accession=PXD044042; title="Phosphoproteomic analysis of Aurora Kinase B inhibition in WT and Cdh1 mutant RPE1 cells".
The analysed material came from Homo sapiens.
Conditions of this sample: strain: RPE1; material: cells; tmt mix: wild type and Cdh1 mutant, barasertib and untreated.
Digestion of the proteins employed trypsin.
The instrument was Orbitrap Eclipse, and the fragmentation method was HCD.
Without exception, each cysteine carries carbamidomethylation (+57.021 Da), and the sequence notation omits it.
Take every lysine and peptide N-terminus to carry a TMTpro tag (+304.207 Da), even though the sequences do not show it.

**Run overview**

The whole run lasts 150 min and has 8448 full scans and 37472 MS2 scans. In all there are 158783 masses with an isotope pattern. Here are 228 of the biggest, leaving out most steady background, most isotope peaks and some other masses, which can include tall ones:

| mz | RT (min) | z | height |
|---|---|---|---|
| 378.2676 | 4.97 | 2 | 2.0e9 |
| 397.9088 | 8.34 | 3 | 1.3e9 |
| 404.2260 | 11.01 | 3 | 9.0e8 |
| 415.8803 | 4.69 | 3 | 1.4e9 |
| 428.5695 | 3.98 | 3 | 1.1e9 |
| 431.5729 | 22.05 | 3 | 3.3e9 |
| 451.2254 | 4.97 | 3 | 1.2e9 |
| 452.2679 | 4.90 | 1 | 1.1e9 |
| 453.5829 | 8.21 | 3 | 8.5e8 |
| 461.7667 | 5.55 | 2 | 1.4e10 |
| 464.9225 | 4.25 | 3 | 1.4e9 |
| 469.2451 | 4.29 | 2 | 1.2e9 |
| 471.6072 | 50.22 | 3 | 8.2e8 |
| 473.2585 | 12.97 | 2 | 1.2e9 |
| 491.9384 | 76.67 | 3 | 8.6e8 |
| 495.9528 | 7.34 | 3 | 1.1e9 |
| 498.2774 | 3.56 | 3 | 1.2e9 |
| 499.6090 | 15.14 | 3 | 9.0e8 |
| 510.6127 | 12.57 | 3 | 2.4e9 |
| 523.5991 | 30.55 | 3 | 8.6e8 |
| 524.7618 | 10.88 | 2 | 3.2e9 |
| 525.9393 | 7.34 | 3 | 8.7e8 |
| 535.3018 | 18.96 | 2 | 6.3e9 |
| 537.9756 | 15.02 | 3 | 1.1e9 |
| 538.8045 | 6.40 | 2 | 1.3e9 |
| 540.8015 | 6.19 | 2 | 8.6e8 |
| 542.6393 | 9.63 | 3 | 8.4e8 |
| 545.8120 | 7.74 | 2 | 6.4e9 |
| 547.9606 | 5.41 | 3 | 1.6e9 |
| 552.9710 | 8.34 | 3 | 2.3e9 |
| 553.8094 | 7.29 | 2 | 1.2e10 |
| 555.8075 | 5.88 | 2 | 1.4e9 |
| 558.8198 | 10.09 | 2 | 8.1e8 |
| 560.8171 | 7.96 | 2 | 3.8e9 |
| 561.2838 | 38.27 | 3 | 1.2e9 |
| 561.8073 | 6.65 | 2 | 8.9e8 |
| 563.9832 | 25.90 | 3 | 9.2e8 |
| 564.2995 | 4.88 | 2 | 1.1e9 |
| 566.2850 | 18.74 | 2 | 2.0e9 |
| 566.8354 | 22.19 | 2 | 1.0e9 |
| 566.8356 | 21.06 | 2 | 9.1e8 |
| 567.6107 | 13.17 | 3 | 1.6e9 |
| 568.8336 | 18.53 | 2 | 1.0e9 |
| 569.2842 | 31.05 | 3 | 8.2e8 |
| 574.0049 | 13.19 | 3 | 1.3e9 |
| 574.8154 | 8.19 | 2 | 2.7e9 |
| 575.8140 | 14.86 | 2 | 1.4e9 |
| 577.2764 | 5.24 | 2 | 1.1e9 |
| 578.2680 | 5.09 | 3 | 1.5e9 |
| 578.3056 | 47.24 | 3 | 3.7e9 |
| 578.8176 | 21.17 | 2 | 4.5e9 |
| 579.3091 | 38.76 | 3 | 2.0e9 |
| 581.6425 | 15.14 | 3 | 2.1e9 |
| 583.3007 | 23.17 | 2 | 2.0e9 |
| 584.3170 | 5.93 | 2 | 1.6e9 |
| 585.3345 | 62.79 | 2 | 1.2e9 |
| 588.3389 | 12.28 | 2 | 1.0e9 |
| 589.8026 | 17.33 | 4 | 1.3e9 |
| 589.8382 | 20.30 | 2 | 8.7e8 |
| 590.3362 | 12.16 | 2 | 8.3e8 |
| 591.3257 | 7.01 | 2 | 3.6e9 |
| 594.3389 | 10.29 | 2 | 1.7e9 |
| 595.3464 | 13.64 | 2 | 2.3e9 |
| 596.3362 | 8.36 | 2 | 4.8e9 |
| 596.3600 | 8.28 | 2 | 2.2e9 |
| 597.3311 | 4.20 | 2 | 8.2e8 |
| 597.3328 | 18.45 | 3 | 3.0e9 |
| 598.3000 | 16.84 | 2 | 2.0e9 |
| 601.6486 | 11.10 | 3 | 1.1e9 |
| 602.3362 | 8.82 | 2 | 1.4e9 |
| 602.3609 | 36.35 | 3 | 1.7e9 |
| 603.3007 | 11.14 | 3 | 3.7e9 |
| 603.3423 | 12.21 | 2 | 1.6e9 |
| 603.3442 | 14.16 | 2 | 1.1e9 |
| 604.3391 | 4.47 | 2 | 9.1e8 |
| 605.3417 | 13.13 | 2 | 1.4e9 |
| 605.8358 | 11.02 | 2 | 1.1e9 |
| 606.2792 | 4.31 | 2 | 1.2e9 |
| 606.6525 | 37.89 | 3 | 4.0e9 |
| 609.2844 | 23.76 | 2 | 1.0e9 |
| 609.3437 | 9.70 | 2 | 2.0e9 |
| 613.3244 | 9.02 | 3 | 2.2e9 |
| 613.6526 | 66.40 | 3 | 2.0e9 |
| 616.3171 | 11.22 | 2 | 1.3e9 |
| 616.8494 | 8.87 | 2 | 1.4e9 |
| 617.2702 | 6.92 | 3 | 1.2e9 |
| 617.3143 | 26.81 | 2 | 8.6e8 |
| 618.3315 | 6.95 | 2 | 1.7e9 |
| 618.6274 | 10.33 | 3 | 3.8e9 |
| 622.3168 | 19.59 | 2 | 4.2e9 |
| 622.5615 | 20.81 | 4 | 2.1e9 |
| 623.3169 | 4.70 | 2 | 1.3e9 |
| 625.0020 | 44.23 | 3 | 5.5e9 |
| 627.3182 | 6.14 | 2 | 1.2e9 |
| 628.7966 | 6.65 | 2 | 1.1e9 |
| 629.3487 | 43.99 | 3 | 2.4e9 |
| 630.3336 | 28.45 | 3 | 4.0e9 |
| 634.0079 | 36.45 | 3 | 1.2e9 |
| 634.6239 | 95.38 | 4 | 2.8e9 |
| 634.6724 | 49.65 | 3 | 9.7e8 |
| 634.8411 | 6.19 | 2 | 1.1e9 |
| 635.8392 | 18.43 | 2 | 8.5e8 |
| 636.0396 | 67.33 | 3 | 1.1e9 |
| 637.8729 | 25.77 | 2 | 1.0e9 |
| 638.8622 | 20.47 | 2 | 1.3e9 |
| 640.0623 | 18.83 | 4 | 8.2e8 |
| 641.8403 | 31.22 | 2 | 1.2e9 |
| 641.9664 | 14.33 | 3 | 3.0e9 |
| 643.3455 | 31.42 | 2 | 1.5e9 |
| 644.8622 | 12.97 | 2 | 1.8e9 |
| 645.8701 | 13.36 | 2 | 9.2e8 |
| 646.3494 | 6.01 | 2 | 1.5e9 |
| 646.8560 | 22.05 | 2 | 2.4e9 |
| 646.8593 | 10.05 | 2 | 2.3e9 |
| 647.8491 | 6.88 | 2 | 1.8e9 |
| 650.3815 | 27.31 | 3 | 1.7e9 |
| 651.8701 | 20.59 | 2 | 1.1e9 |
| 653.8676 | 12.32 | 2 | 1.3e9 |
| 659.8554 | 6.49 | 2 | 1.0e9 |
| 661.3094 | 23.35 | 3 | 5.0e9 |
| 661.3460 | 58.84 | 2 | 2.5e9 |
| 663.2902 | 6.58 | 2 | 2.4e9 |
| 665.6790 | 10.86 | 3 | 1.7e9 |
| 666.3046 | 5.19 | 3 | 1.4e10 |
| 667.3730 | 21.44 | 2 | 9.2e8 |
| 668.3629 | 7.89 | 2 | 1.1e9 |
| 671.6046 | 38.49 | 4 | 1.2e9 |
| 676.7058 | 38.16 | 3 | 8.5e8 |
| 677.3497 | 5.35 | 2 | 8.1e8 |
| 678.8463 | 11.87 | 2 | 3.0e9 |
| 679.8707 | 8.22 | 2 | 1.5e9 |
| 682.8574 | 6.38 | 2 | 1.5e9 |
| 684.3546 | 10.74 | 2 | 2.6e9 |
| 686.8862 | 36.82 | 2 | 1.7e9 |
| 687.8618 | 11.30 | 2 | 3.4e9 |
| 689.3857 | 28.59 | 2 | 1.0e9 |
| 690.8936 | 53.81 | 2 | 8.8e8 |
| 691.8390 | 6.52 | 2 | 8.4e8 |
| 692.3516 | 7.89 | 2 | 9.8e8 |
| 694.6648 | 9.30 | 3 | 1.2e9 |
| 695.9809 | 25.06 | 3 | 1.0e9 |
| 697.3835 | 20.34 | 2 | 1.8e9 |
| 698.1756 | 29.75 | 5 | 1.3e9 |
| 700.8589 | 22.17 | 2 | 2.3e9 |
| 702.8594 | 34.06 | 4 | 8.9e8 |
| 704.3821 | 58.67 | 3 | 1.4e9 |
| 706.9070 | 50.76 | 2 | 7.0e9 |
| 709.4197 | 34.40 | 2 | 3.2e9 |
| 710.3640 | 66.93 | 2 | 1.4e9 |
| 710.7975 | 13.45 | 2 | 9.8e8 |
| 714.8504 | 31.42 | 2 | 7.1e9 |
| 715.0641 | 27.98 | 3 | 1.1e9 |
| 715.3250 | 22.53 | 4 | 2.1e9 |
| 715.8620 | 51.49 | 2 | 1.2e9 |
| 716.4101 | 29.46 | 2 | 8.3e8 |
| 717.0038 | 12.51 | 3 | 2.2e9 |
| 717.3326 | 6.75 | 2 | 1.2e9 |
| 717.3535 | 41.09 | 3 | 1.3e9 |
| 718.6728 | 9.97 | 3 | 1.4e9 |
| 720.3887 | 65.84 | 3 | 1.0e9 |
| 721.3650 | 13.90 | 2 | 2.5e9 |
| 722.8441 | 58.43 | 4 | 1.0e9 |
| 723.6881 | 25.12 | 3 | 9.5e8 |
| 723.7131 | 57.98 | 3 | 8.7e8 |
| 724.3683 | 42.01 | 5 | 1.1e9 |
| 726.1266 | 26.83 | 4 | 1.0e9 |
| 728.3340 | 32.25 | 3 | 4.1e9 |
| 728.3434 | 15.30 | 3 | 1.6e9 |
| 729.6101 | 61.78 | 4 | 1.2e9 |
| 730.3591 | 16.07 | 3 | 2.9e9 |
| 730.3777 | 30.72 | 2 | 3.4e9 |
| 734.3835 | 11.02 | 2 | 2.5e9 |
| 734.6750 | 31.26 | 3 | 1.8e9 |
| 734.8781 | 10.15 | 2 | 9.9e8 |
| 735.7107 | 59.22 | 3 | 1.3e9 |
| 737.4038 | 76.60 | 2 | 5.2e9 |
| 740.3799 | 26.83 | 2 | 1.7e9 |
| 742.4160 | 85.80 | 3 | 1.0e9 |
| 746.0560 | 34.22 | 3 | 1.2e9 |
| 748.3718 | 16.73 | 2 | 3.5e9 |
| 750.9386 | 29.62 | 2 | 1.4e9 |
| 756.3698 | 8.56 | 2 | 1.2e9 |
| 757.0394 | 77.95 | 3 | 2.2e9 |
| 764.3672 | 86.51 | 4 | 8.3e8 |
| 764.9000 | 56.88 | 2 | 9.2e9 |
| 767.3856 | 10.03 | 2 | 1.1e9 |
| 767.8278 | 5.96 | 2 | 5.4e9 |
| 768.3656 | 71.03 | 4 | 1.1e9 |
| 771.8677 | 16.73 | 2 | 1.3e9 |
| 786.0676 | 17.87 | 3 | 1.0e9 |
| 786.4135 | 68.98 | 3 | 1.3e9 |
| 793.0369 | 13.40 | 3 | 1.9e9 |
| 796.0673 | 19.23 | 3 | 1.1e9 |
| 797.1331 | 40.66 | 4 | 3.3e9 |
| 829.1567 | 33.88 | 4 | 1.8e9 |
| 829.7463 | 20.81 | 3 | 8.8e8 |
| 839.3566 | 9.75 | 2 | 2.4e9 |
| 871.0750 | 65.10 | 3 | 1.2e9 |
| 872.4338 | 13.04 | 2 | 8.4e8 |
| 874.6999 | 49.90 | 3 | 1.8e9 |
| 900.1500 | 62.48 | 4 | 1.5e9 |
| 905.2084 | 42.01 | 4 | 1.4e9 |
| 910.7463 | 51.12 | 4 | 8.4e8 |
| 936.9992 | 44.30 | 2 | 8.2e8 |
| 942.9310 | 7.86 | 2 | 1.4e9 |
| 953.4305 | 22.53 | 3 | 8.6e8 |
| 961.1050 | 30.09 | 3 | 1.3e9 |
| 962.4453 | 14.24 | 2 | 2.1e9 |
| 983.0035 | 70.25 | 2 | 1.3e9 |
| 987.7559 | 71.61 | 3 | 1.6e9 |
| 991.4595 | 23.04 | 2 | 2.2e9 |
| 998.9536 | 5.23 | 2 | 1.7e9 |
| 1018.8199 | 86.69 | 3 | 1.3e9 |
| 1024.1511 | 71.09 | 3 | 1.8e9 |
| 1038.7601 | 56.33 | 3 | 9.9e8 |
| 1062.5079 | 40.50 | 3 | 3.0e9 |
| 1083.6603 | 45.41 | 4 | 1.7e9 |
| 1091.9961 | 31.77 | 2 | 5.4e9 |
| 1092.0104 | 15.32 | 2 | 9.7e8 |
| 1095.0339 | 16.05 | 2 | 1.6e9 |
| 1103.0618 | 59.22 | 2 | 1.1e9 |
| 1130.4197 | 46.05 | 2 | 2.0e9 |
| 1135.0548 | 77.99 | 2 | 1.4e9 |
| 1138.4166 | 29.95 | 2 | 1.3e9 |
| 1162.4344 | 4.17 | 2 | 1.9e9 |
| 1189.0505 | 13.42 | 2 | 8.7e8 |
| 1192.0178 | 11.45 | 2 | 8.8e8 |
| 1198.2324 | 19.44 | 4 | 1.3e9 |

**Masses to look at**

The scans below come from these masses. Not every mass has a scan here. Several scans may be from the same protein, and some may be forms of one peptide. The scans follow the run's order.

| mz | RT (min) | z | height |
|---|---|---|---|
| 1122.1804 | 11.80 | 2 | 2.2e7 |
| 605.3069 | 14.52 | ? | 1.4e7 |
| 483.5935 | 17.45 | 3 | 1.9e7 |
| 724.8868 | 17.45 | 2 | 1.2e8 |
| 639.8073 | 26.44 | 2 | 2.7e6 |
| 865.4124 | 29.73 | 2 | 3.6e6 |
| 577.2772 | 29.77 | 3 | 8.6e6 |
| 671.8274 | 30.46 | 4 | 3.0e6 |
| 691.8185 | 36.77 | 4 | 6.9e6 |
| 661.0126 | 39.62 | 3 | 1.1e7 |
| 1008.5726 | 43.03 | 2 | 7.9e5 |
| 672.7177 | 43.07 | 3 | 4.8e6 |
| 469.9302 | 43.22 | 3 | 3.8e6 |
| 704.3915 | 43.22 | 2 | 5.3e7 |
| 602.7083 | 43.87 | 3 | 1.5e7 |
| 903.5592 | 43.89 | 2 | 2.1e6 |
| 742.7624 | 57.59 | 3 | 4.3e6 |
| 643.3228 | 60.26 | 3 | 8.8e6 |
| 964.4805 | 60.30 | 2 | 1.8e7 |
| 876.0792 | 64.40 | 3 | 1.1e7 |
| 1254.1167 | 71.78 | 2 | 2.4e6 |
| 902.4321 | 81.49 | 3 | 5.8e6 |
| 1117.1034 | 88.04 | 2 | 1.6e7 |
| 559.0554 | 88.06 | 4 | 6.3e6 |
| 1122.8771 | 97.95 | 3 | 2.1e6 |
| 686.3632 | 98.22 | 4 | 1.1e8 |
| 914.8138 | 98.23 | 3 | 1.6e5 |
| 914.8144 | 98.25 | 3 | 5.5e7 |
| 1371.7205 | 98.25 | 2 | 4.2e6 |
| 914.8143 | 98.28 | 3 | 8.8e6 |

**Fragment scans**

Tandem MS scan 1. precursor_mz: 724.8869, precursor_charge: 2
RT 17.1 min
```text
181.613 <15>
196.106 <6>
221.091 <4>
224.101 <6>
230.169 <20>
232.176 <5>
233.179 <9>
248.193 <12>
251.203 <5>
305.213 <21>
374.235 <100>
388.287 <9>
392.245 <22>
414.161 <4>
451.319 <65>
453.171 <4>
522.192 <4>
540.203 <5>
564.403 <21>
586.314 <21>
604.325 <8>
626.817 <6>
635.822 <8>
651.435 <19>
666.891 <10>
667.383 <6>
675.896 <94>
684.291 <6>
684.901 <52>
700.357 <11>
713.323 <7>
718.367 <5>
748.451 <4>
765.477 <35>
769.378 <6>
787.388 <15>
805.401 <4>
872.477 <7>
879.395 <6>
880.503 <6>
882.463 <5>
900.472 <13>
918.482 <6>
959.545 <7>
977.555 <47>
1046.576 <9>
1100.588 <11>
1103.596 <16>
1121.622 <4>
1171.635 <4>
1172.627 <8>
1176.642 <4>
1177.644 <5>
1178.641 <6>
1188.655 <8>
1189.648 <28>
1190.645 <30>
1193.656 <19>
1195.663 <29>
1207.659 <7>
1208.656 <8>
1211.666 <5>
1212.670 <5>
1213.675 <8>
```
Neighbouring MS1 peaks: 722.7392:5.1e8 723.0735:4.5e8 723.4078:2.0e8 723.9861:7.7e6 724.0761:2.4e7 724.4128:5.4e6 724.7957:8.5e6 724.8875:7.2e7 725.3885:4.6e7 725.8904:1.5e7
Proposed sequence: S(ph)PDNSIK, high
Peaks accounted for: [(451.319, "y1"), (564.403, "y2"), (651.435, "y3"), (765.477, "y4"), (880.503, "y5"), (977.555, "y6"), (684.291, "b3"), (748.451, "y4-17"), (374.235, "y4-18^2+"), (959.545, "y6-18"), (586.314, "b3-98"), (700.357, "b4-98"), (787.388, "b5-98"), (900.472, "b6-98"), (675.896, "precursor-98^2+"), (414.161, "internal PDNS"), (305.213, "intact tag")]

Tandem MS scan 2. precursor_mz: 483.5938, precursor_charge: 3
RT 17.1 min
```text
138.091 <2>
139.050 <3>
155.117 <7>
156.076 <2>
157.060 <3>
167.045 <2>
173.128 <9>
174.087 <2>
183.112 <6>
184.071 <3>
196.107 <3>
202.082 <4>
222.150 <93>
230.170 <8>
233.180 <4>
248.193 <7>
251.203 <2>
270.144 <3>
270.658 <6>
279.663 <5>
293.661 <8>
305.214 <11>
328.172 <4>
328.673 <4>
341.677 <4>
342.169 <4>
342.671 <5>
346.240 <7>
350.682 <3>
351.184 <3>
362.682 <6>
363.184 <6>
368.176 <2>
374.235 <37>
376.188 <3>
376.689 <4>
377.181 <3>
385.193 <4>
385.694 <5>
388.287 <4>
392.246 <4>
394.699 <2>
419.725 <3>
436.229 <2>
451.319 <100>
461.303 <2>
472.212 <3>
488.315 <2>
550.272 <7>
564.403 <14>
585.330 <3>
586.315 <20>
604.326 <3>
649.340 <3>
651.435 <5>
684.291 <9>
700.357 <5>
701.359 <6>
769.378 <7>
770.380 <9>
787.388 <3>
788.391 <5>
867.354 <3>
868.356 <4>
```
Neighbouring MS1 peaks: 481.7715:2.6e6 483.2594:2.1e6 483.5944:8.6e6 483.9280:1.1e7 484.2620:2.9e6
Same neutral mass as scan 1, at another charge and at about the same time. The peaks in common include scan 1's b3, y1, y2 and y3.
Proposed sequence: S(ph)PDNSIK, high
Peaks accounted for: [(451.319, "y1"), (564.403, "y2"), (651.435, "y3"), (472.212, "b1"), (684.291, "b3"), (374.235, "y4-18^2+"), (586.315, "b3-98"), (700.357, "b4-98"), (787.388, "b5-98"), (867.354, "b5-18"), (305.214, "intact tag")]

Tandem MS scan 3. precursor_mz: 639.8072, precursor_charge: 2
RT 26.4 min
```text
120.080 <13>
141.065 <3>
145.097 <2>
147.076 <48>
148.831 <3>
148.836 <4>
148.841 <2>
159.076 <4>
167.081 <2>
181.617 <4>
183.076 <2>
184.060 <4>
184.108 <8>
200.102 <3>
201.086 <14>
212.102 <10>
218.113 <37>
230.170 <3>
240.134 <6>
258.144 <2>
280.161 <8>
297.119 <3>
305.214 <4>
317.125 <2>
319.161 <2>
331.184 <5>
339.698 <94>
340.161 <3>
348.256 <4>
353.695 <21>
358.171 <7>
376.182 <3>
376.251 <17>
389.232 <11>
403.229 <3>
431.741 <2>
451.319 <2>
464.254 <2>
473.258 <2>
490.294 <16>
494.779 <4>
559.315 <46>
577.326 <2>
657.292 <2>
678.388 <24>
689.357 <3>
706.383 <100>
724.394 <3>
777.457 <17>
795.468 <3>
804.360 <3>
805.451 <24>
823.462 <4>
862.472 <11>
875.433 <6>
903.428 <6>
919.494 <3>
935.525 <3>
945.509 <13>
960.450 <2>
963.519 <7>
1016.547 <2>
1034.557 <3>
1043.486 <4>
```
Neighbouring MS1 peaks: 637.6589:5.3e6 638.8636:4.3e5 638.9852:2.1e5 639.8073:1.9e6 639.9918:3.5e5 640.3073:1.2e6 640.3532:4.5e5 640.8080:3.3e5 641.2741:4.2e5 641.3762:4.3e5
Proposed sequence: ANS(ph)FVGTAQ, high
Peaks accounted for: [(147.076, "y1"), (218.113, "y2"), (319.161, "y3"), (376.182, "y4"), (376.251, "b1"), (490.294, "b2"), (657.292, "b3"), (804.360, "b4"), (903.428, "b5"), (960.450, "b6"), (200.102, "y2-18"), (201.086, "y2-17"), (358.171, "y4-18"), (559.315, "b3-98"), (706.383, "b4-98"), (805.451, "b5-98"), (862.472, "b6-98"), (963.519, "b7-98"), (1043.486, "b7-18"), (1034.557, "b8-98"), (348.256, "a1"), (875.433, "a5"), (141.065, "internal GT-18"), (159.076, "internal GT"), (240.134, "internal VGT-18"), (258.144, "internal VGT"), (120.080, "imm. F"), (305.214, "intact tag")]

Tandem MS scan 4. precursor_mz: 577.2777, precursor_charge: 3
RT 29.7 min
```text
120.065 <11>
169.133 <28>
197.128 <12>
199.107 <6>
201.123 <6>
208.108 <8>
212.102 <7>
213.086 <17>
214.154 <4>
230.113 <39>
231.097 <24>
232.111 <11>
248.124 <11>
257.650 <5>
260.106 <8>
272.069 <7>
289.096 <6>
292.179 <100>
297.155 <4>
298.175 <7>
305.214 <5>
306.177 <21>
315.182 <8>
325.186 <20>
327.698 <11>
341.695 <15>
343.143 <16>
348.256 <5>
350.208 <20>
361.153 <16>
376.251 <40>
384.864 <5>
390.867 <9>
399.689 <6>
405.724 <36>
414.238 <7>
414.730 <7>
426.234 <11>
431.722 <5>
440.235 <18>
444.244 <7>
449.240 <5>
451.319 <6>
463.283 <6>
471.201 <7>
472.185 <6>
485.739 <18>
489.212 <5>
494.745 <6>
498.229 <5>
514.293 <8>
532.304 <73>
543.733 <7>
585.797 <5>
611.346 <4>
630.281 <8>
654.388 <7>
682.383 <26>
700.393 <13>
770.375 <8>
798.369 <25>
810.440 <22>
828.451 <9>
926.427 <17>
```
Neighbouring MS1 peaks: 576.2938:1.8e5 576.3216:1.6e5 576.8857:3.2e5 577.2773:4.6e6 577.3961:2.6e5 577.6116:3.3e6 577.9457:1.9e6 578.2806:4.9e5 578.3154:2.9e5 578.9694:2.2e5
Proposed sequence: ASS(ph)PAQCVTPVQT, high
Peaks accounted for: [(120.065, "y1"), (248.124, "y2"), (444.244, "y4"), (376.251, "b1"), (463.283, "b2"), (630.281, "b3"), (798.369, "b5"), (926.427, "b6"), (230.113, "y2-18"), (231.097, "y2-17"), (426.234, "y4-18"), (532.304, "b3-98"), (700.393, "b5-98"), (828.451, "b6-98"), (348.256, "a1"), (770.375, "a5"), (297.155, "internal PAQ"), (298.175, "internal VTP"), (325.186, "internal PVQ"), (343.143, "internal CVT-18"), (361.153, "internal CVT"), (489.212, "internal QCVT"), (305.214, "intact tag")]

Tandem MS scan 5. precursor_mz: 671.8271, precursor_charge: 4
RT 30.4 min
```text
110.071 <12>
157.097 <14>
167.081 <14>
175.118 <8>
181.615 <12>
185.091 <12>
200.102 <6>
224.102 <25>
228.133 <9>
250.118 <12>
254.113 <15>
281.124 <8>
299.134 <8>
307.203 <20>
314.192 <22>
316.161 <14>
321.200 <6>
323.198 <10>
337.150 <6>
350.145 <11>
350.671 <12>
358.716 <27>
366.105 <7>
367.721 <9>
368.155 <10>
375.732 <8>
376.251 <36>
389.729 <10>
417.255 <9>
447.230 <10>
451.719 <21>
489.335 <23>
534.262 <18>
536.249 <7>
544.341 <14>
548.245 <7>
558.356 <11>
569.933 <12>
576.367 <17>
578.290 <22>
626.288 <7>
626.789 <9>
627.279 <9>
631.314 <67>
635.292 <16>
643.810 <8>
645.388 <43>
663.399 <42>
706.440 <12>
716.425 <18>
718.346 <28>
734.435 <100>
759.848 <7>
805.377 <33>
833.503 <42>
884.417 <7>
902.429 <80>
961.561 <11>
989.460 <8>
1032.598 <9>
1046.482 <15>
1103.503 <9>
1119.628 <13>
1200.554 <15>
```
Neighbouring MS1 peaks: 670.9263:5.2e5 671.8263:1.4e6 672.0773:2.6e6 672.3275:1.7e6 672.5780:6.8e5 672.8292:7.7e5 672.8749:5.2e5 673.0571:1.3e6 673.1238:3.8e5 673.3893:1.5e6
Proposed sequence: ALSSAVQASPTS(ph)PGGSPSSPSSGQR, fairly high
Peaks accounted for: [(175.118, "y1"), (447.230, "y4"), (534.262, "y5"), (631.314, "y6"), (316.161, "y6^2+"), (718.346, "y7"), (805.377, "y8"), (902.429, "y9"), (451.719, "y9^2+"), (989.460, "y10"), (1046.482, "y11"), (1103.503, "y12"), (1200.554, "y13"), (376.251, "b1"), (489.335, "b2"), (576.367, "b3"), (663.399, "b4"), (734.435, "b5"), (833.503, "b6"), (961.561, "b7"), (1032.598, "b8"), (1119.628, "b9"), (350.671, "y7-18^2+"), (884.417, "y9-18"), (635.292, "y14-98^2+"), (558.356, "b3-18"), (645.388, "b4-18"), (716.425, "b5-18"), (706.440, "a5"), (157.097, "internal SP-28"), (167.081, "internal SP-18"), (185.091, "internal SP"), (200.102, "internal QA"), (228.133, "internal VQ"), (299.134, "internal PGGS"), (366.105, "internal PTS(ph)")]

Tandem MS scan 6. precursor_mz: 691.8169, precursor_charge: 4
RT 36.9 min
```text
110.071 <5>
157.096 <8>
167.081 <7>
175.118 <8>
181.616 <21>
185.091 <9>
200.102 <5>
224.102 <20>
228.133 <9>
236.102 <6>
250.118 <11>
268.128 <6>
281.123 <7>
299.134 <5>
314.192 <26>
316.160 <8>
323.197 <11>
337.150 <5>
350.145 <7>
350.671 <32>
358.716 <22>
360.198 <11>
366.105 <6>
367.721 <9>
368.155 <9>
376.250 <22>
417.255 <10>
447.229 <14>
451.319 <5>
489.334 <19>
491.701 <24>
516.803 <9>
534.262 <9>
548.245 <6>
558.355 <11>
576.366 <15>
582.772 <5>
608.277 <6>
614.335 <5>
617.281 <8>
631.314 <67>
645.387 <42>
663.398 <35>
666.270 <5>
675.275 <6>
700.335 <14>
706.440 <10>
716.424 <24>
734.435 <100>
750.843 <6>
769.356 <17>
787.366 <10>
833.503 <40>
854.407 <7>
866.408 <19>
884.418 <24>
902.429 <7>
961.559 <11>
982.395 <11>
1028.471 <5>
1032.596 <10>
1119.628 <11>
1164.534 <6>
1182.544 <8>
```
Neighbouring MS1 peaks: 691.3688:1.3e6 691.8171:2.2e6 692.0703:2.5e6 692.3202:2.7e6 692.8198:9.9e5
Against scan 5, this peptide measures about 79.96 Da heavier. Recurring here: scan 5's b7, b8, b9, y1, y4, y5, y6 and y6^2+. Shifted by that mass, divided by the ion's charge: scan 5's y9 to 982.395, y9^2+ to 491.701.
Proposed sequence: ALSSAVQASPTS(ph)PGGSPSS(ph)PSSGQR, fairly high
Peaks accounted for: [(175.118, "y1"), (360.198, "y3"), (447.229, "y4"), (534.262, "y5"), (631.314, "y6"), (316.160, "y6^2+"), (982.395, "y9"), (491.701, "y9^2+"), (376.250, "b1"), (489.334, "b2"), (576.366, "b3"), (663.398, "b4"), (734.435, "b5"), (833.503, "b6"), (961.559, "b7"), (1032.596, "b8"), (1119.628, "b9"), (700.335, "y7-98"), (350.671, "y7-98^2+"), (787.366, "y8-98"), (884.418, "y9-98"), (1028.471, "y11-98"), (1182.544, "y13-98"), (675.275, "y14-98^2+"), (558.355, "b3-18"), (645.387, "b4-18"), (716.424, "b5-18"), (706.440, "a5"), (157.096, "internal SP-28"), (167.081, "internal SP-18"), (185.091, "internal SP"), (200.102, "internal QA"), (228.133, "internal VQ"), (299.134, "internal PGGS"), (366.105, "internal PTS(ph)")]

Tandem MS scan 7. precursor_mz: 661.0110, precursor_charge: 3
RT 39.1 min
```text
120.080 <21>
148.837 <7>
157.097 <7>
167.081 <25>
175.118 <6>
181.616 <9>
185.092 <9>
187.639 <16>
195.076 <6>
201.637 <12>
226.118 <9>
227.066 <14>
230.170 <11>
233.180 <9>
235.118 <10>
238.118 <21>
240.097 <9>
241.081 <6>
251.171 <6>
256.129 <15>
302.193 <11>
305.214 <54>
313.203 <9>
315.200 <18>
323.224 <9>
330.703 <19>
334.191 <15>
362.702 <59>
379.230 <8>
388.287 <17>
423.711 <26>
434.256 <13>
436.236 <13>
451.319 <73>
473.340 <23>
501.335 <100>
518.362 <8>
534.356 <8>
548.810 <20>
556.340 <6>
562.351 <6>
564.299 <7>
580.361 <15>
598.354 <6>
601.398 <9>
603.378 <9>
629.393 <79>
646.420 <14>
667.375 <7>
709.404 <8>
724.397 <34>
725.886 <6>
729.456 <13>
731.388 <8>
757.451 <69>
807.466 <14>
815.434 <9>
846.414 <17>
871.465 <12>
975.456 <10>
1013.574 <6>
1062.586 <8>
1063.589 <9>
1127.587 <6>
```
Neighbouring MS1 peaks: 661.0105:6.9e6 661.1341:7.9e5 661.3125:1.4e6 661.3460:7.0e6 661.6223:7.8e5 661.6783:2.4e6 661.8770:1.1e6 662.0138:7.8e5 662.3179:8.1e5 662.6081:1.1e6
Proposed sequence: PVQQPSAFGS(ph)M(ox)K, high
Peaks accounted for: [(451.319, "y1"), (598.354, "y2"), (501.335, "b2"), (629.393, "b3"), (757.451, "b4"), (534.356, "y2-64"), (667.375, "y3-98"), (334.191, "y3-98^2+"), (724.397, "y4-98"), (362.702, "y4-98^2+"), (871.465, "y5-98"), (436.236, "y5-98^2+"), (473.340, "a2"), (601.398, "a3"), (729.456, "a4"), (157.097, "internal PS-28"), (167.081, "internal PS-18"), (185.092, "internal PS"), (226.118, "internal QP"), (238.118, "internal PSA-18"), (256.129, "internal PSA"), (120.080, "imm. F"), (305.214, "intact tag")]

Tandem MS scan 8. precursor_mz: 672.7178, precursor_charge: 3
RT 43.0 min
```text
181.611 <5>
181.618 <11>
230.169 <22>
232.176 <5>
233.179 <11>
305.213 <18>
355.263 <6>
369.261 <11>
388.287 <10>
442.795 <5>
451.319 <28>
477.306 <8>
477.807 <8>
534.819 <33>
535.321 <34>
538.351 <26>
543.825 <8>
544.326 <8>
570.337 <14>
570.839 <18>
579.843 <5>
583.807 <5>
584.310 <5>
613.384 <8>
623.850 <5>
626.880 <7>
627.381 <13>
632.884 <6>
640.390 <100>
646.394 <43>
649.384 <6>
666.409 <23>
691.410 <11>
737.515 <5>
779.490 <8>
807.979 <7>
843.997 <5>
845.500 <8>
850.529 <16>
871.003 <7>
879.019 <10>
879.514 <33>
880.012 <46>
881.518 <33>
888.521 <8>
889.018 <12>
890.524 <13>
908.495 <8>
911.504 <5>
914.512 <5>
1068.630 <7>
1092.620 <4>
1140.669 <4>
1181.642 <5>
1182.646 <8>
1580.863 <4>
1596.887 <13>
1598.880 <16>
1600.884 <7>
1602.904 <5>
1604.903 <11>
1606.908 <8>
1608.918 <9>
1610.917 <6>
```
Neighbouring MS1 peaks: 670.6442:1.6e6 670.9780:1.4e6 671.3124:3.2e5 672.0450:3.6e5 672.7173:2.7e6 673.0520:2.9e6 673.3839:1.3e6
Proposed sequence: KFS(ph)DAIQSK, high
Peaks accounted for: [(451.319, "y1"), (538.351, "y2"), (666.409, "y3"), (779.490, "y4"), (850.529, "y5"), (737.515, "b1"), (369.261, "b1^2+"), (442.795, "b2^2+"), (583.807, "b4^2+"), (649.384, "y3-17"), (1181.642, "y8-98"), (477.306, "b3-98^2+"), (1068.630, "b4-98"), (534.819, "b4-98^2+"), (570.337, "b5-98^2+"), (626.880, "b6-98^2+"), (305.213, "intact tag"), (477.807, "b3-98^2+ isotope"), (535.321, "b4-98^2+ isotope"), (570.839, "b5-98^2+ isotope"), (584.310, "b4^2+ isotope")]

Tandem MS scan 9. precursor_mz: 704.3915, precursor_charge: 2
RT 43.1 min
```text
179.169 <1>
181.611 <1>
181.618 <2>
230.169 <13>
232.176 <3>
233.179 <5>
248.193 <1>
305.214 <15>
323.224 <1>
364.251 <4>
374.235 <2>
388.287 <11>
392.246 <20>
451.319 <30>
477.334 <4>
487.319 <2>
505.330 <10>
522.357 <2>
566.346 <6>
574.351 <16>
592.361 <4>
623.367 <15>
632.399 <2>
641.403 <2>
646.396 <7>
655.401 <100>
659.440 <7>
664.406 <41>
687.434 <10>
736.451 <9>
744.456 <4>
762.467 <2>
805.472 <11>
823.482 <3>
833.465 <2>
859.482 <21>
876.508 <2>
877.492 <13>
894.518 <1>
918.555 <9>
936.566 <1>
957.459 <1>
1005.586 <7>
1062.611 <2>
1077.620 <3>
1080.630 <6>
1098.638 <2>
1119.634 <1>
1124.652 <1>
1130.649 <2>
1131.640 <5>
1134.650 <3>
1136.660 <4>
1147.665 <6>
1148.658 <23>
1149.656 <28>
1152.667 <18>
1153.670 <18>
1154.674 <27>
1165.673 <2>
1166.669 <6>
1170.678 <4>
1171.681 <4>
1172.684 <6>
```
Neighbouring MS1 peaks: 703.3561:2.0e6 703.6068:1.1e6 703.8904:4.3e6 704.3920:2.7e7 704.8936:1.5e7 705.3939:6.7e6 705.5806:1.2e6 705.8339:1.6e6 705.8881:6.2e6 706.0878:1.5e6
Proposed sequence: SLS(ph)LGDK, high
Peaks accounted for: [(451.319, "y1"), (566.346, "y2"), (623.367, "y3"), (736.451, "y4"), (392.246, "b1"), (505.330, "b2"), (957.459, "b6"), (805.472, "y5-98"), (918.555, "y6-98"), (487.319, "b2-18"), (574.351, "b3-98"), (687.434, "b4-98"), (744.456, "b5-98"), (859.482, "b6-98"), (364.251, "a1"), (477.334, "a2"), (655.401, "precursor-98^2+"), (305.214, "intact tag")]

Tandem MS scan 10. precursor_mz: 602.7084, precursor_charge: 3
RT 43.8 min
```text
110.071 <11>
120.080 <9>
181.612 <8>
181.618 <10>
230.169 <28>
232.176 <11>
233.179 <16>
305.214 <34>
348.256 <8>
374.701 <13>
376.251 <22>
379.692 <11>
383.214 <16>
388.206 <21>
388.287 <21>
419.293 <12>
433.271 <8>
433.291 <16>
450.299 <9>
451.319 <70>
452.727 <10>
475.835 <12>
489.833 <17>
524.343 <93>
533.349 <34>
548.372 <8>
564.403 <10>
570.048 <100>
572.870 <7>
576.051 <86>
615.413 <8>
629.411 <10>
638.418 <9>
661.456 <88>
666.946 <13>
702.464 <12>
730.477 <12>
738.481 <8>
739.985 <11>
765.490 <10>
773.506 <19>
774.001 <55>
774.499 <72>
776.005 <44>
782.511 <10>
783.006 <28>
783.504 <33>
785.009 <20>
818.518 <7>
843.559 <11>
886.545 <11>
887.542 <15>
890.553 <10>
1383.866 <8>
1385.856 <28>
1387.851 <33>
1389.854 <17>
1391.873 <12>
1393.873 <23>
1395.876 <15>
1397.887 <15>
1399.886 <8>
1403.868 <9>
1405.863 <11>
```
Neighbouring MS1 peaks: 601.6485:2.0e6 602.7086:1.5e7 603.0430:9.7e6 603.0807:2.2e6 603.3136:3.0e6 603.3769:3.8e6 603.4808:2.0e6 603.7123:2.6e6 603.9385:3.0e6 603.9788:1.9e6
Proposed sequence: AGKLS(ph)PLK, high
Peaks accounted for: [(451.319, "y1"), (564.403, "y2"), (661.456, "y3"), (376.251, "b1"), (433.271, "b2"), (433.291, "b3^2+"), (489.833, "b4^2+"), (730.477, "y4-98"), (843.559, "y5-98"), (666.946, "y7-98^2+"), (524.343, "b5-98^2+"), (572.870, "b6-98^2+"), (629.411, "b7-98^2+"), (348.256, "a1"), (570.048, "precursor-98^3+"), (305.214, "intact tag")]

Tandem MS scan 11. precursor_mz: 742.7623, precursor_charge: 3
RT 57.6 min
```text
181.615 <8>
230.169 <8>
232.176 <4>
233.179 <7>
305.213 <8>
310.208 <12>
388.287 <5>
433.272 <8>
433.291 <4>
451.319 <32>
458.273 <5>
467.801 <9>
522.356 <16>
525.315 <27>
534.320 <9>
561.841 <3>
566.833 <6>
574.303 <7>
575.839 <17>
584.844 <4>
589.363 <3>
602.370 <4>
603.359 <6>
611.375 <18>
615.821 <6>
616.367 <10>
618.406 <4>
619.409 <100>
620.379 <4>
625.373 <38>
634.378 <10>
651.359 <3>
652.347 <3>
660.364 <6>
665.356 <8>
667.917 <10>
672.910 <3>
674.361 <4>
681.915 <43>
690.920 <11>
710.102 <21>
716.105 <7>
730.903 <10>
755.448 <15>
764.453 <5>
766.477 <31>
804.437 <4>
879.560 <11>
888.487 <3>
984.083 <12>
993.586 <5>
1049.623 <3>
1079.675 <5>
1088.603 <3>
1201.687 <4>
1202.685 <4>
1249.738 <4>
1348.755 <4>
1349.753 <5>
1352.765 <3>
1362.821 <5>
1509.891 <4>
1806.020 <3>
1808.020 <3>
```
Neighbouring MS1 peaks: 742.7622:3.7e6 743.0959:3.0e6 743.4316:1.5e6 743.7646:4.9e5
Proposed sequence: QKS(ph)DTVLFPAK, high
Peaks accounted for: [(451.319, "y1"), (522.356, "y2"), (619.409, "y3"), (310.208, "y3^2+"), (766.477, "y4"), (879.560, "y5"), (1079.675, "y7"), (433.272, "b1"), (433.291, "b2^2+"), (574.303, "b4^2+"), (674.361, "b6^2+"), (730.903, "b7^2+"), (804.437, "b8^2+"), (888.487, "b10^2+"), (467.801, "b3-98^2+"), (1049.623, "b4-98"), (525.315, "b4-98^2+"), (575.839, "b5-98^2+"), (615.821, "b5-18^2+"), (1249.738, "b6-98"), (625.373, "b6-98^2+"), (665.356, "b6-18^2+"), (1362.821, "b7-98"), (681.915, "b7-98^2+"), (1509.891, "b8-98"), (755.448, "b8-98^2+"), (710.102, "precursor-98^3+"), (305.213, "intact tag")]

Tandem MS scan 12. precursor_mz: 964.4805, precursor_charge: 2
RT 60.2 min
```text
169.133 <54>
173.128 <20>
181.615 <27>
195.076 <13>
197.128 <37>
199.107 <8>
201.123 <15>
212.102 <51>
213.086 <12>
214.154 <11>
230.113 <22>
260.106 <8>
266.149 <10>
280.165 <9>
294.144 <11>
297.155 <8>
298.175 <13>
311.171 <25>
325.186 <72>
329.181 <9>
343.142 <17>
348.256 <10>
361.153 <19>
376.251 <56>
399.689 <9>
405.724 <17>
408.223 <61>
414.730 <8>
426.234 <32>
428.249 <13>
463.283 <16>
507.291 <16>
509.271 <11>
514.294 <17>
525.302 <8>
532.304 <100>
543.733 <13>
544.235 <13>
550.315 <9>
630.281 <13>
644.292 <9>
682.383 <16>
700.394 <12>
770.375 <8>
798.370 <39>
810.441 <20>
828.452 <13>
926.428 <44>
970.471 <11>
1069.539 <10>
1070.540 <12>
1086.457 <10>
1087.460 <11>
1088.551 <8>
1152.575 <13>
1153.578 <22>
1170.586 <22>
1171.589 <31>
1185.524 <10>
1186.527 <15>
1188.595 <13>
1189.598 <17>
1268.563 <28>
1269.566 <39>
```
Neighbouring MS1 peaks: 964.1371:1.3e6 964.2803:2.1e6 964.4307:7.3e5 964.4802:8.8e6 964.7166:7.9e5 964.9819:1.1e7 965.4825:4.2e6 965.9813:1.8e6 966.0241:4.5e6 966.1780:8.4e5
Against scan 4, the neutral mass is about 198.14 Da heavier. The peaks in common include scan 4's b1, b2, b3, b5 and b6.
Proposed sequence: ASS(ph)PAQCVTPVQTVV, high
Peaks accounted for: [(376.251, "b1"), (463.283, "b2"), (630.281, "b3"), (798.370, "b5"), (926.428, "b6"), (1086.457, "b7"), (1185.524, "b8"), (428.249, "y4-18"), (532.304, "b3-98"), (700.394, "b5-98"), (828.452, "b6-98"), (1188.595, "b9-98"), (1268.563, "b9-18"), (348.256, "a1"), (770.375, "a5"), (280.165, "internal VTP-18"), (297.155, "internal PAQ"), (298.175, "internal VTP"), (311.171, "internal VQT-18"), (325.186, "internal PVQ"), (329.181, "internal VQT"), (343.142, "internal CVT-18"), (361.153, "internal CVT"), (426.234, "internal TPVQ"), (525.302, "internal PVQTV"), (1087.460, "b7 isotope"), (1189.598, "b9-98 isotope"), (1269.566, "b9-18 isotope")]

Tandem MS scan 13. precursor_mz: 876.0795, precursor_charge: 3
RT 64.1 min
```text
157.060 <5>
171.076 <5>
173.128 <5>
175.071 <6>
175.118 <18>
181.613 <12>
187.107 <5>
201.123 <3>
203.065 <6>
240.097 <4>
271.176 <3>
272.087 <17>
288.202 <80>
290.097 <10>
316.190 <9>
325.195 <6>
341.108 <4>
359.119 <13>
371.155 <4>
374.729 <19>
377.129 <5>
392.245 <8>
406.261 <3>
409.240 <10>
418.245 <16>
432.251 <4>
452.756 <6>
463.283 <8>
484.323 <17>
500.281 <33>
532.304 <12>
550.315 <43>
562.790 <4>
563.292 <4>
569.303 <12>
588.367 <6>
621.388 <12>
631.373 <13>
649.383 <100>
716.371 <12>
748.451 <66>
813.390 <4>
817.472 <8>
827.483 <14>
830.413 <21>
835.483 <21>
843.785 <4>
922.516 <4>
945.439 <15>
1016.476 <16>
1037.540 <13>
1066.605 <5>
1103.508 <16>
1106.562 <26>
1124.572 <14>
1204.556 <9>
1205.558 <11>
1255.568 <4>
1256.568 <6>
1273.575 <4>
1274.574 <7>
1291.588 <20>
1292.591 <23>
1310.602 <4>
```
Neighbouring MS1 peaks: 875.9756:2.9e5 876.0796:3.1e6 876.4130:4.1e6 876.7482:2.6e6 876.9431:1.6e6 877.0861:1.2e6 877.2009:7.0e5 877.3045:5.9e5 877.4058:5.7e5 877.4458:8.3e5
Proposed sequence: SASVVSSDSISTSADNFS(ph)PDLR, high
Peaks accounted for: [(175.118, "y1"), (288.202, "y2"), (500.281, "y4"), (392.245, "b1"), (463.283, "b2"), (550.315, "b3"), (649.383, "b4"), (748.451, "b5"), (835.483, "b6"), (922.516, "b7"), (1037.540, "b8"), (1124.572, "b9"), (271.176, "y2-17"), (569.303, "y5-98"), (716.371, "y6-98"), (830.413, "y7-98"), (945.439, "y8-98"), (1016.476, "y9-98"), (1103.508, "y10-98"), (1204.556, "y11-98"), (1291.588, "y12-98"), (532.304, "b3-18"), (631.373, "b4-18"), (817.472, "b6-18"), (1106.562, "b9-18"), (621.388, "a4"), (157.060, "internal SS-18"), (173.128, "internal SI-28"), (175.071, "internal SS"), (187.107, "internal SV"), (201.123, "internal SI"), (203.065, "internal SD"), (272.087, "internal SSD-18"), (290.097, "internal SSD"), (377.129, "internal SSDS"), (1205.558, "y11-98 isotope"), (1292.591, "y12-98 isotope")]

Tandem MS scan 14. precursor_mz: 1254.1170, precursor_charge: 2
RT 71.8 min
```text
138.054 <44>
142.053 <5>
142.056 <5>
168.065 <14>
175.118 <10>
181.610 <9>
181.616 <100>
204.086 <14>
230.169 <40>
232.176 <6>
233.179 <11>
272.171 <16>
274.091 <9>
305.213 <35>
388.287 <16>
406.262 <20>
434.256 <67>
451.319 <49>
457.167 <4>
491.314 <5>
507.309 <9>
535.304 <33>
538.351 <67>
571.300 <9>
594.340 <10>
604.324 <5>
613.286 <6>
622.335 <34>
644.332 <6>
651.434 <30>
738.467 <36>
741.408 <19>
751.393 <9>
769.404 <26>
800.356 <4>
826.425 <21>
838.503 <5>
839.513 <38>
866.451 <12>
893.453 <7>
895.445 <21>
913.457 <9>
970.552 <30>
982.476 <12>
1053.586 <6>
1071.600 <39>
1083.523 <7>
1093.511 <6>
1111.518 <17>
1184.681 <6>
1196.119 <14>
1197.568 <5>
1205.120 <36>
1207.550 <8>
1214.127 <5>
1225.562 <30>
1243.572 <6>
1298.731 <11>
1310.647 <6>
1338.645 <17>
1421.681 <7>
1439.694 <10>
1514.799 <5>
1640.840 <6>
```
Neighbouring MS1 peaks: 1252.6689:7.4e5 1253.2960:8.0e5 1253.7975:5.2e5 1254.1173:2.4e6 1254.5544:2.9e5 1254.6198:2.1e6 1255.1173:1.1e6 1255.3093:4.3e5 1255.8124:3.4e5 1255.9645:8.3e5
Proposed sequence: ETSFGSS(ph)ENITMTSLSK, medium / ETSFGS(ph)SENITMTSLSK, very low
Peaks accounted for, taking the likeliest candidate: [(451.319, "y1"), (538.351, "y2"), (651.434, "y3"), (738.467, "y4"), (839.513, "y5"), (970.552, "y6"), (1071.600, "y7"), (1184.681, "y8"), (1298.731, "y9"), (434.256, "b1"), (535.304, "b2"), (622.335, "b3"), (769.404, "b4"), (826.425, "b5"), (913.457, "b6"), (1053.586, "y7-18"), (1640.840, "y13-98"), (604.324, "b3-18"), (751.393, "b4-18"), (895.445, "b6-18"), (982.476, "b7-98"), (1111.518, "b8-98"), (1225.562, "b9-98"), (1338.645, "b10-98"), (1439.694, "b11-98"), (406.262, "a1"), (507.309, "a2"), (594.340, "a3"), (741.408, "a4"), (1205.120, "precursor-98^2+"), (305.213, "intact tag")]

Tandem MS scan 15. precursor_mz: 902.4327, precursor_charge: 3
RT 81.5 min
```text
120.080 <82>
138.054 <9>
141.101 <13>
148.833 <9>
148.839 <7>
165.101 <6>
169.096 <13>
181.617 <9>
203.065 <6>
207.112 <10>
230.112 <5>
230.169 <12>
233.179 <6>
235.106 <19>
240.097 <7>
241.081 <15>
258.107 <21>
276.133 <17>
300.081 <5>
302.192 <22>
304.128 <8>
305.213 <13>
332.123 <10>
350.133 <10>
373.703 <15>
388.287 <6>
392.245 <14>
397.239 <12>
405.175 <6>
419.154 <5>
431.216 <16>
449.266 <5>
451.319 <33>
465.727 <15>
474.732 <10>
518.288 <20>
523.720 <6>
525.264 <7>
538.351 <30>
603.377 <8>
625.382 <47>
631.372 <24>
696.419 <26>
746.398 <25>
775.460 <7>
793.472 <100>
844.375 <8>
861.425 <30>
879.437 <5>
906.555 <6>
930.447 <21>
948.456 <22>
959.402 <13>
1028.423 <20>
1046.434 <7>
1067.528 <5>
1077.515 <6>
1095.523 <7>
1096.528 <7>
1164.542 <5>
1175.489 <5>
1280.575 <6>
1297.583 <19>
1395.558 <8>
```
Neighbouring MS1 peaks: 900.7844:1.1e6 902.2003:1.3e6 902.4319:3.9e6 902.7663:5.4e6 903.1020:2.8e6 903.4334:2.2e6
Proposed sequence: SGS(ph)LDDSFSDFQELPASSK, high
Peaks accounted for: [(451.319, "y1"), (538.351, "y2"), (625.382, "y3"), (696.419, "y4"), (793.472, "y5"), (397.239, "y5^2+"), (906.555, "y6"), (392.245, "b1"), (449.266, "b2"), (844.375, "b5"), (959.402, "b6"), (1046.434, "b7"), (1395.558, "b10"), (775.460, "y5-18"), (518.288, "b3-98"), (631.372, "b4-98"), (746.398, "b5-98"), (861.425, "b6-98"), (948.456, "b7-98"), (1028.423, "b7-18"), (1095.523, "b8-98"), (1175.489, "b8-18"), (1297.583, "b10-98"), (141.101, "internal PA-28"), (169.096, "internal PA"), (203.065, "internal DS"), (207.112, "internal SF-28"), (230.112, "internal QE-28"), (235.106, "internal SF"), (240.097, "internal QE-18"), (258.107, "internal QE"), (276.133, "internal FQ"), (332.123, "internal DSF-18"), (350.133, "internal DSF"), (405.175, "internal FQE"), (120.080, "imm. F"), (305.213, "intact tag"), (1096.528, "b8-98 isotope")]

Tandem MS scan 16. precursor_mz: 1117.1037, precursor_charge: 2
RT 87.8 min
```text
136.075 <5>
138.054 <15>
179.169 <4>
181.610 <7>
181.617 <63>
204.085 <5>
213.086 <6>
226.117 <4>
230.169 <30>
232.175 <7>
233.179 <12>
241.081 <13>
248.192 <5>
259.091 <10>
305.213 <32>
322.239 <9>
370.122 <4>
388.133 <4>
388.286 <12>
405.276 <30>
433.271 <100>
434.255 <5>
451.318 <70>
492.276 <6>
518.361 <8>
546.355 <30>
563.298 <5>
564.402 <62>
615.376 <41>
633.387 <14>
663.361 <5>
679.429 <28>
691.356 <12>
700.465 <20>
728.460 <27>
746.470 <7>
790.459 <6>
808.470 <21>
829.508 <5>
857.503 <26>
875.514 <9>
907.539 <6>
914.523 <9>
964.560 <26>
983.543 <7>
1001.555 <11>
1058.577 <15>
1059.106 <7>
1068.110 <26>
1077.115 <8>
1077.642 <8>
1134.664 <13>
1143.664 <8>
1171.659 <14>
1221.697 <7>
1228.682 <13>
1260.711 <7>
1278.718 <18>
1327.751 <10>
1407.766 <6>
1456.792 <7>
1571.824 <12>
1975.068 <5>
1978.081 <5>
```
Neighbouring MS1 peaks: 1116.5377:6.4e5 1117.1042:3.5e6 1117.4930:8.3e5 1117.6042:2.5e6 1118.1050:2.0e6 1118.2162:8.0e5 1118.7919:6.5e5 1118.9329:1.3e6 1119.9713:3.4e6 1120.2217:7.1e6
Proposed sequence: QLS(ph)LEGSGLGVEDLK, fairly high / QLSLEGS(ph)GLGVEDLK, very low
Peaks accounted for, taking the likeliest candidate: [(451.318, "y1"), (564.402, "y2"), (679.429, "y3"), (808.470, "y4"), (907.539, "y5"), (964.560, "y6"), (1077.642, "y7"), (1134.664, "y8"), (1221.697, "y9"), (1278.718, "y10"), (1407.766, "y11"), (433.271, "b1"), (546.355, "b2"), (790.459, "y4-18"), (1260.711, "y10-18"), (615.376, "b3-98"), (728.460, "b4-98"), (857.503, "b5-98"), (914.523, "b6-98"), (1001.555, "b7-98"), (1058.577, "b8-98"), (1171.659, "b9-98"), (1228.682, "b10-98"), (1327.751, "b11-98"), (1456.792, "b12-98"), (1571.824, "b13-98"), (405.276, "a1"), (518.361, "a2"), (1068.110, "precursor-98^2+"), (305.213, "intact tag")]

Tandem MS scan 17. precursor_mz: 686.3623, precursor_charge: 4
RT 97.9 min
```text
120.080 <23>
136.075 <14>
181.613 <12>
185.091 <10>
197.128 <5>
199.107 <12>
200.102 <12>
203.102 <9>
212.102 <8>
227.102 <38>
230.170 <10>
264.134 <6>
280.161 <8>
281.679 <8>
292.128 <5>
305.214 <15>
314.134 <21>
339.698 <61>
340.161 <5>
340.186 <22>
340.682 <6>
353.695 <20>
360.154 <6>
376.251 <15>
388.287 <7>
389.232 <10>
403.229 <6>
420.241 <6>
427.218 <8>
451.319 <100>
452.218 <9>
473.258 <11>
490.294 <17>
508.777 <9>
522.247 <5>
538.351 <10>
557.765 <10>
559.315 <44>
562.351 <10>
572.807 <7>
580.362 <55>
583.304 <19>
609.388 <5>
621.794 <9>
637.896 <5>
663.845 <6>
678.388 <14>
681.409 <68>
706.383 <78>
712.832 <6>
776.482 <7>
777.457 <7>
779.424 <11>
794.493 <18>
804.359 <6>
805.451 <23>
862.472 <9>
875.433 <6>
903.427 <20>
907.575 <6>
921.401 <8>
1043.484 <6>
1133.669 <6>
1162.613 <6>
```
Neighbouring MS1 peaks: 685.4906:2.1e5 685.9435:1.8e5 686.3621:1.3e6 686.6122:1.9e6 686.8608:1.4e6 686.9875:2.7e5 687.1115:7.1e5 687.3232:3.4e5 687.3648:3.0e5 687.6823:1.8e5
Relative to scan 3, the neutral mass is about 1463.82 Da heavier. The peaks in common include that scan's b1, b2, b4 and b5.
Proposed sequence: ANS(ph)FVGTAQYVSPELLTEK, high
Peaks accounted for: [(451.319, "y1"), (580.362, "y2"), (681.409, "y3"), (794.493, "y4"), (907.575, "y5"), (1133.669, "y7"), (376.251, "b1"), (490.294, "b2"), (804.359, "b4"), (903.427, "b5"), (562.351, "y2-18"), (281.679, "y2-18^2+"), (776.482, "y4-18"), (559.315, "b3-98"), (706.383, "b4-98"), (805.451, "b5-98"), (862.472, "b6-98"), (1043.484, "b7-18"), (1162.613, "b9-98"), (875.433, "a5"), (185.091, "internal SP"), (199.107, "internal PE-28"), (200.102, "internal AQ"), (227.102, "internal PE"), (264.134, "internal QY-28"), (292.128, "internal QY"), (314.134, "internal SPE"), (340.186, "internal PEL"), (427.218, "internal SPEL"), (120.080, "imm. F"), (136.075, "imm. Y"), (305.214, "intact tag")]

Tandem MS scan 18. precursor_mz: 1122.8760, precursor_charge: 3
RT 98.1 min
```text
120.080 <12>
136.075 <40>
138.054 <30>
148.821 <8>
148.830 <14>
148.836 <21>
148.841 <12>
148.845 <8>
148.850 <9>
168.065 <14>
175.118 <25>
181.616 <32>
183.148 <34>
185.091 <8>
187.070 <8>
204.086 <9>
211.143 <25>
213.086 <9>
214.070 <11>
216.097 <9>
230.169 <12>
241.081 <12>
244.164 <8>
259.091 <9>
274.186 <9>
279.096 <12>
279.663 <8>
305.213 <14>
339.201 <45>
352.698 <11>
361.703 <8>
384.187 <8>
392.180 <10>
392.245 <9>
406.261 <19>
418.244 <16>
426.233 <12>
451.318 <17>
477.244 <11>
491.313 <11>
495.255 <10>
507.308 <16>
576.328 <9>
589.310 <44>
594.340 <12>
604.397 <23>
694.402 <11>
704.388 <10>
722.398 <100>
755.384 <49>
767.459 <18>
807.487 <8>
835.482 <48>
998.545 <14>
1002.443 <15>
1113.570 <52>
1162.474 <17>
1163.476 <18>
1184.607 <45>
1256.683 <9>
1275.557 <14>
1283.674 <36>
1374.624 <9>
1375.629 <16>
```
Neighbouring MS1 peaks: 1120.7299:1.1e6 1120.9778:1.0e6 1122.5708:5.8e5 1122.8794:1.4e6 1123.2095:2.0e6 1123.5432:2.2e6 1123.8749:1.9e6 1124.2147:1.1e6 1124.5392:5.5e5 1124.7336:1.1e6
Proposed sequence: TTSQLYDAVPIQSSVVLCSCPS(ph)PSMVR, high
Peaks accounted for: [(175.118, "y1"), (274.186, "y2"), (589.310, "y5"), (406.261, "b1"), (507.308, "b2"), (594.340, "b3"), (722.398, "b4"), (835.482, "b5"), (998.545, "b6"), (1113.570, "b7"), (1184.607, "b8"), (1283.674, "b9"), (755.384, "y7-98"), (1002.443, "y9-98"), (1162.474, "y10-98"), (1275.557, "y11-98"), (1374.624, "y12-98"), (576.328, "b3-18"), (704.388, "b4-18"), (694.402, "a4"), (807.487, "a5"), (183.148, "internal PI-28"), (185.091, "internal PS"), (187.070, "internal DA"), (211.143, "internal PI"), (216.097, "internal SQ"), (279.096, "internal YD"), (339.201, "internal PIQ"), (392.180, "internal LYD"), (426.233, "internal PIQS"), (136.075, "imm. Y"), (305.213, "intact tag"), (1163.476, "y10-98 isotope"), (1375.629, "y12-98 isotope")]

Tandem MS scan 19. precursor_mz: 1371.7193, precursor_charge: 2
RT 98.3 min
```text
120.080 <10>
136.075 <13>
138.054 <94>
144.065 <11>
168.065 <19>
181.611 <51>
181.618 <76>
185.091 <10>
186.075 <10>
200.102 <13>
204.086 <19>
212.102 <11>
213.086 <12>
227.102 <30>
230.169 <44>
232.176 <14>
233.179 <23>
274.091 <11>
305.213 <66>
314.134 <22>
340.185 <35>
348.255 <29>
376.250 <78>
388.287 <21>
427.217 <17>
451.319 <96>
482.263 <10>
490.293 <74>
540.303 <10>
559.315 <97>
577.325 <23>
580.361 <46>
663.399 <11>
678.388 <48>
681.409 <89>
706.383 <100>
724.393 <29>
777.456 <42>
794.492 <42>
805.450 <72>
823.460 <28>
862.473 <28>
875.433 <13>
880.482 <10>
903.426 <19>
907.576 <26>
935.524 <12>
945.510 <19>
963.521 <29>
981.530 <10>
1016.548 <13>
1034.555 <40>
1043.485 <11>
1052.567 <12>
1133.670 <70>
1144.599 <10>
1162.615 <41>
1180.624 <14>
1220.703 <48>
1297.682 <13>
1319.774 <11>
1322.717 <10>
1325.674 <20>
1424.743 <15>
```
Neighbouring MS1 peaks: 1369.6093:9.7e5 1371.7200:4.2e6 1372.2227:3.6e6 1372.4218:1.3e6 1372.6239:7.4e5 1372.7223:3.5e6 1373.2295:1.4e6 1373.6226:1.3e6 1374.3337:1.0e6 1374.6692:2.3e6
Same neutral mass as scan 17, in a different charge state and at about the same time. The peaks in common include that scan's b2, b5, y1, y2, y3, y4, y5 and y7.
Proposed sequence: ANS(ph)FVGTAQYVSPELLTEK, medium / ANSFVGT(ph)AQYVSPELLTEK, very low
Peaks accounted for, taking the likeliest candidate: [(451.319, "y1"), (580.361, "y2"), (681.409, "y3"), (794.492, "y4"), (907.576, "y5"), (1133.670, "y7"), (1220.703, "y8"), (1319.774, "y9"), (376.250, "b1"), (490.293, "b2"), (903.426, "b5"), (663.399, "y3-18"), (559.315, "b3-98"), (706.383, "b4-98"), (805.450, "b5-98"), (862.473, "b6-98"), (963.521, "b7-98"), (1043.485, "b7-18"), (1034.555, "b8-98"), (1162.615, "b9-98"), (1325.674, "b10-98"), (1424.743, "b11-98"), (348.255, "a1"), (875.433, "a5"), (1322.717, "precursor-98^2+"), (185.091, "internal SP"), (200.102, "internal AQ"), (227.102, "internal PE"), (314.134, "internal SPE"), (340.185, "internal PEL"), (427.217, "internal SPEL"), (120.080, "imm. F"), (136.075, "imm. Y"), (305.213, "intact tag")]

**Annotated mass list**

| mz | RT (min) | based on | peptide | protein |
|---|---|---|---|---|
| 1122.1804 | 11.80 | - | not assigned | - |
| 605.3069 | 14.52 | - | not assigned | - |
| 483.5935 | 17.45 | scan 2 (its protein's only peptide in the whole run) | S(ph)PDNSIK | RCOR1 (rests on one peptide) |
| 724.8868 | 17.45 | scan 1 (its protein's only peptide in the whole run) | S(ph)PDNSIK | RCOR1 (rests on one peptide) |
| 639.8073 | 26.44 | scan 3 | ANS(ph)FVGTAQ | PDPK1 (or a close relative) |
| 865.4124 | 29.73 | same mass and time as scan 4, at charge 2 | ASS(ph)PAQCVTPVQT | MTMR2 |
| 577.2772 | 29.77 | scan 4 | ASS(ph)PAQCVTPVQT | MTMR2 |
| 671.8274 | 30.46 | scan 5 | ALSSAVQASPTS(ph)PGGSPSSPSSGQR | KMT2A |
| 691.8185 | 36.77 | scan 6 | ALSSAVQASPTS(ph)PGGSPSS(ph)PSSGQR | KMT2A |
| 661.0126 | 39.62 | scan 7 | PVQQPSAFGS(ph)M(ox)K | GSK3B |
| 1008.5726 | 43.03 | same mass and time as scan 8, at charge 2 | KFS(ph)DAIQSK | GOLGB1 |
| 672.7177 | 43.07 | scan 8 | KFS(ph)DAIQSK | GOLGB1 |
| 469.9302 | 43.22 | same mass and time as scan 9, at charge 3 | SLS(ph)LGDK | SYNRG |
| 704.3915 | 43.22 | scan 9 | SLS(ph)LGDK | SYNRG |
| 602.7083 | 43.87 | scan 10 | AGKLS(ph)PLK | KMT2A (or a close relative) |
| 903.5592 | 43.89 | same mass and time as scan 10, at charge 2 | AGKLS(ph)PLK | KMT2A (or a close relative) |
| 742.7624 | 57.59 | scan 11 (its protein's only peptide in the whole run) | QKS(ph)DTVLFPAK | DBF4 (rests on one peptide) |
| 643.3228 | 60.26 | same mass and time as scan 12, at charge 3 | ASS(ph)PAQCVTPVQTVV | MTMR2 |
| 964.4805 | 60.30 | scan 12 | ASS(ph)PAQCVTPVQTVV | MTMR2 |
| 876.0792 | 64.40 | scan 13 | SASVVSSDSISTSADNFS(ph)PDLR | MTMR2 |
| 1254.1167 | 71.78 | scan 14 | ETSFGSS(ph)ENITMTSLSK (site uncertain) | SYNRG |
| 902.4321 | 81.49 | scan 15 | SGS(ph)LDDSFSDFQELPASSK | SYNRG |
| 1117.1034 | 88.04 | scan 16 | QLS(ph)LEGSGLGVEDLK (site uncertain) | SYNRG |
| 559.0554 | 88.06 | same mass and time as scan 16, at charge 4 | QLS(ph)LEGSGLGVEDLK (site uncertain) | SYNRG |
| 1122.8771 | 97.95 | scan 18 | TTSQLYDAVPIQSSVVLCSCPS(ph)PSMVR | PDPK1 |
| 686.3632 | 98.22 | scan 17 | ANS(ph)FVGTAQYVSPELLTEK | PDPK1 (or a close relative) |
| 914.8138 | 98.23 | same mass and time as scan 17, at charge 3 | ANS(ph)FVGTAQYVSPELLTEK | PDPK1 (or a close relative) |
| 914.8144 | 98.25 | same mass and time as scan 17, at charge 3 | ANS(ph)FVGTAQYVSPELLTEK | PDPK1 (or a close relative) |
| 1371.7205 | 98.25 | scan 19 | ANS(ph)FVGTAQYVSPELLTEK (site uncertain) | PDPK1 (or a close relative) |
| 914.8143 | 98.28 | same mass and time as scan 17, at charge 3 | ANS(ph)FVGTAQYVSPELLTEK | PDPK1 (or a close relative) |

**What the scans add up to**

- Scans 3, 17, 18 and 19: 3 peptides of 3-phosphoinositide-dependent protein kinase 1 (PDPK1, O15530). These scans cover residues 4-30 and 239-257 of its 556 residues. 2 of the peptides could also come from a close relative.
- Scans 4, 12 and 13: 3 peptides of Phosphatidylinositol-3,5-bisphosphate 3-phosphatase MTMR2 (MTMR2, Q13614). These scans cover residues 41-62 and 629-643 of its 643 residues.
- Scans 5, 6 and 10: 2 peptides of Histone-lysine N-methyltransferase 2A (KMT2A, Q03164). These scans cover residues 275-282 and 3500-3524 of its 3969 residues. 1 of the peptides could also come from a close relative.
- Scans 9, 14, 15 and 16: 4 peptides of Synergin gamma (SYNRG, Q9UMZ2). These scans cover residues 467-485, 750-764, 930-946 and 1073-1079 of its 1314 residues.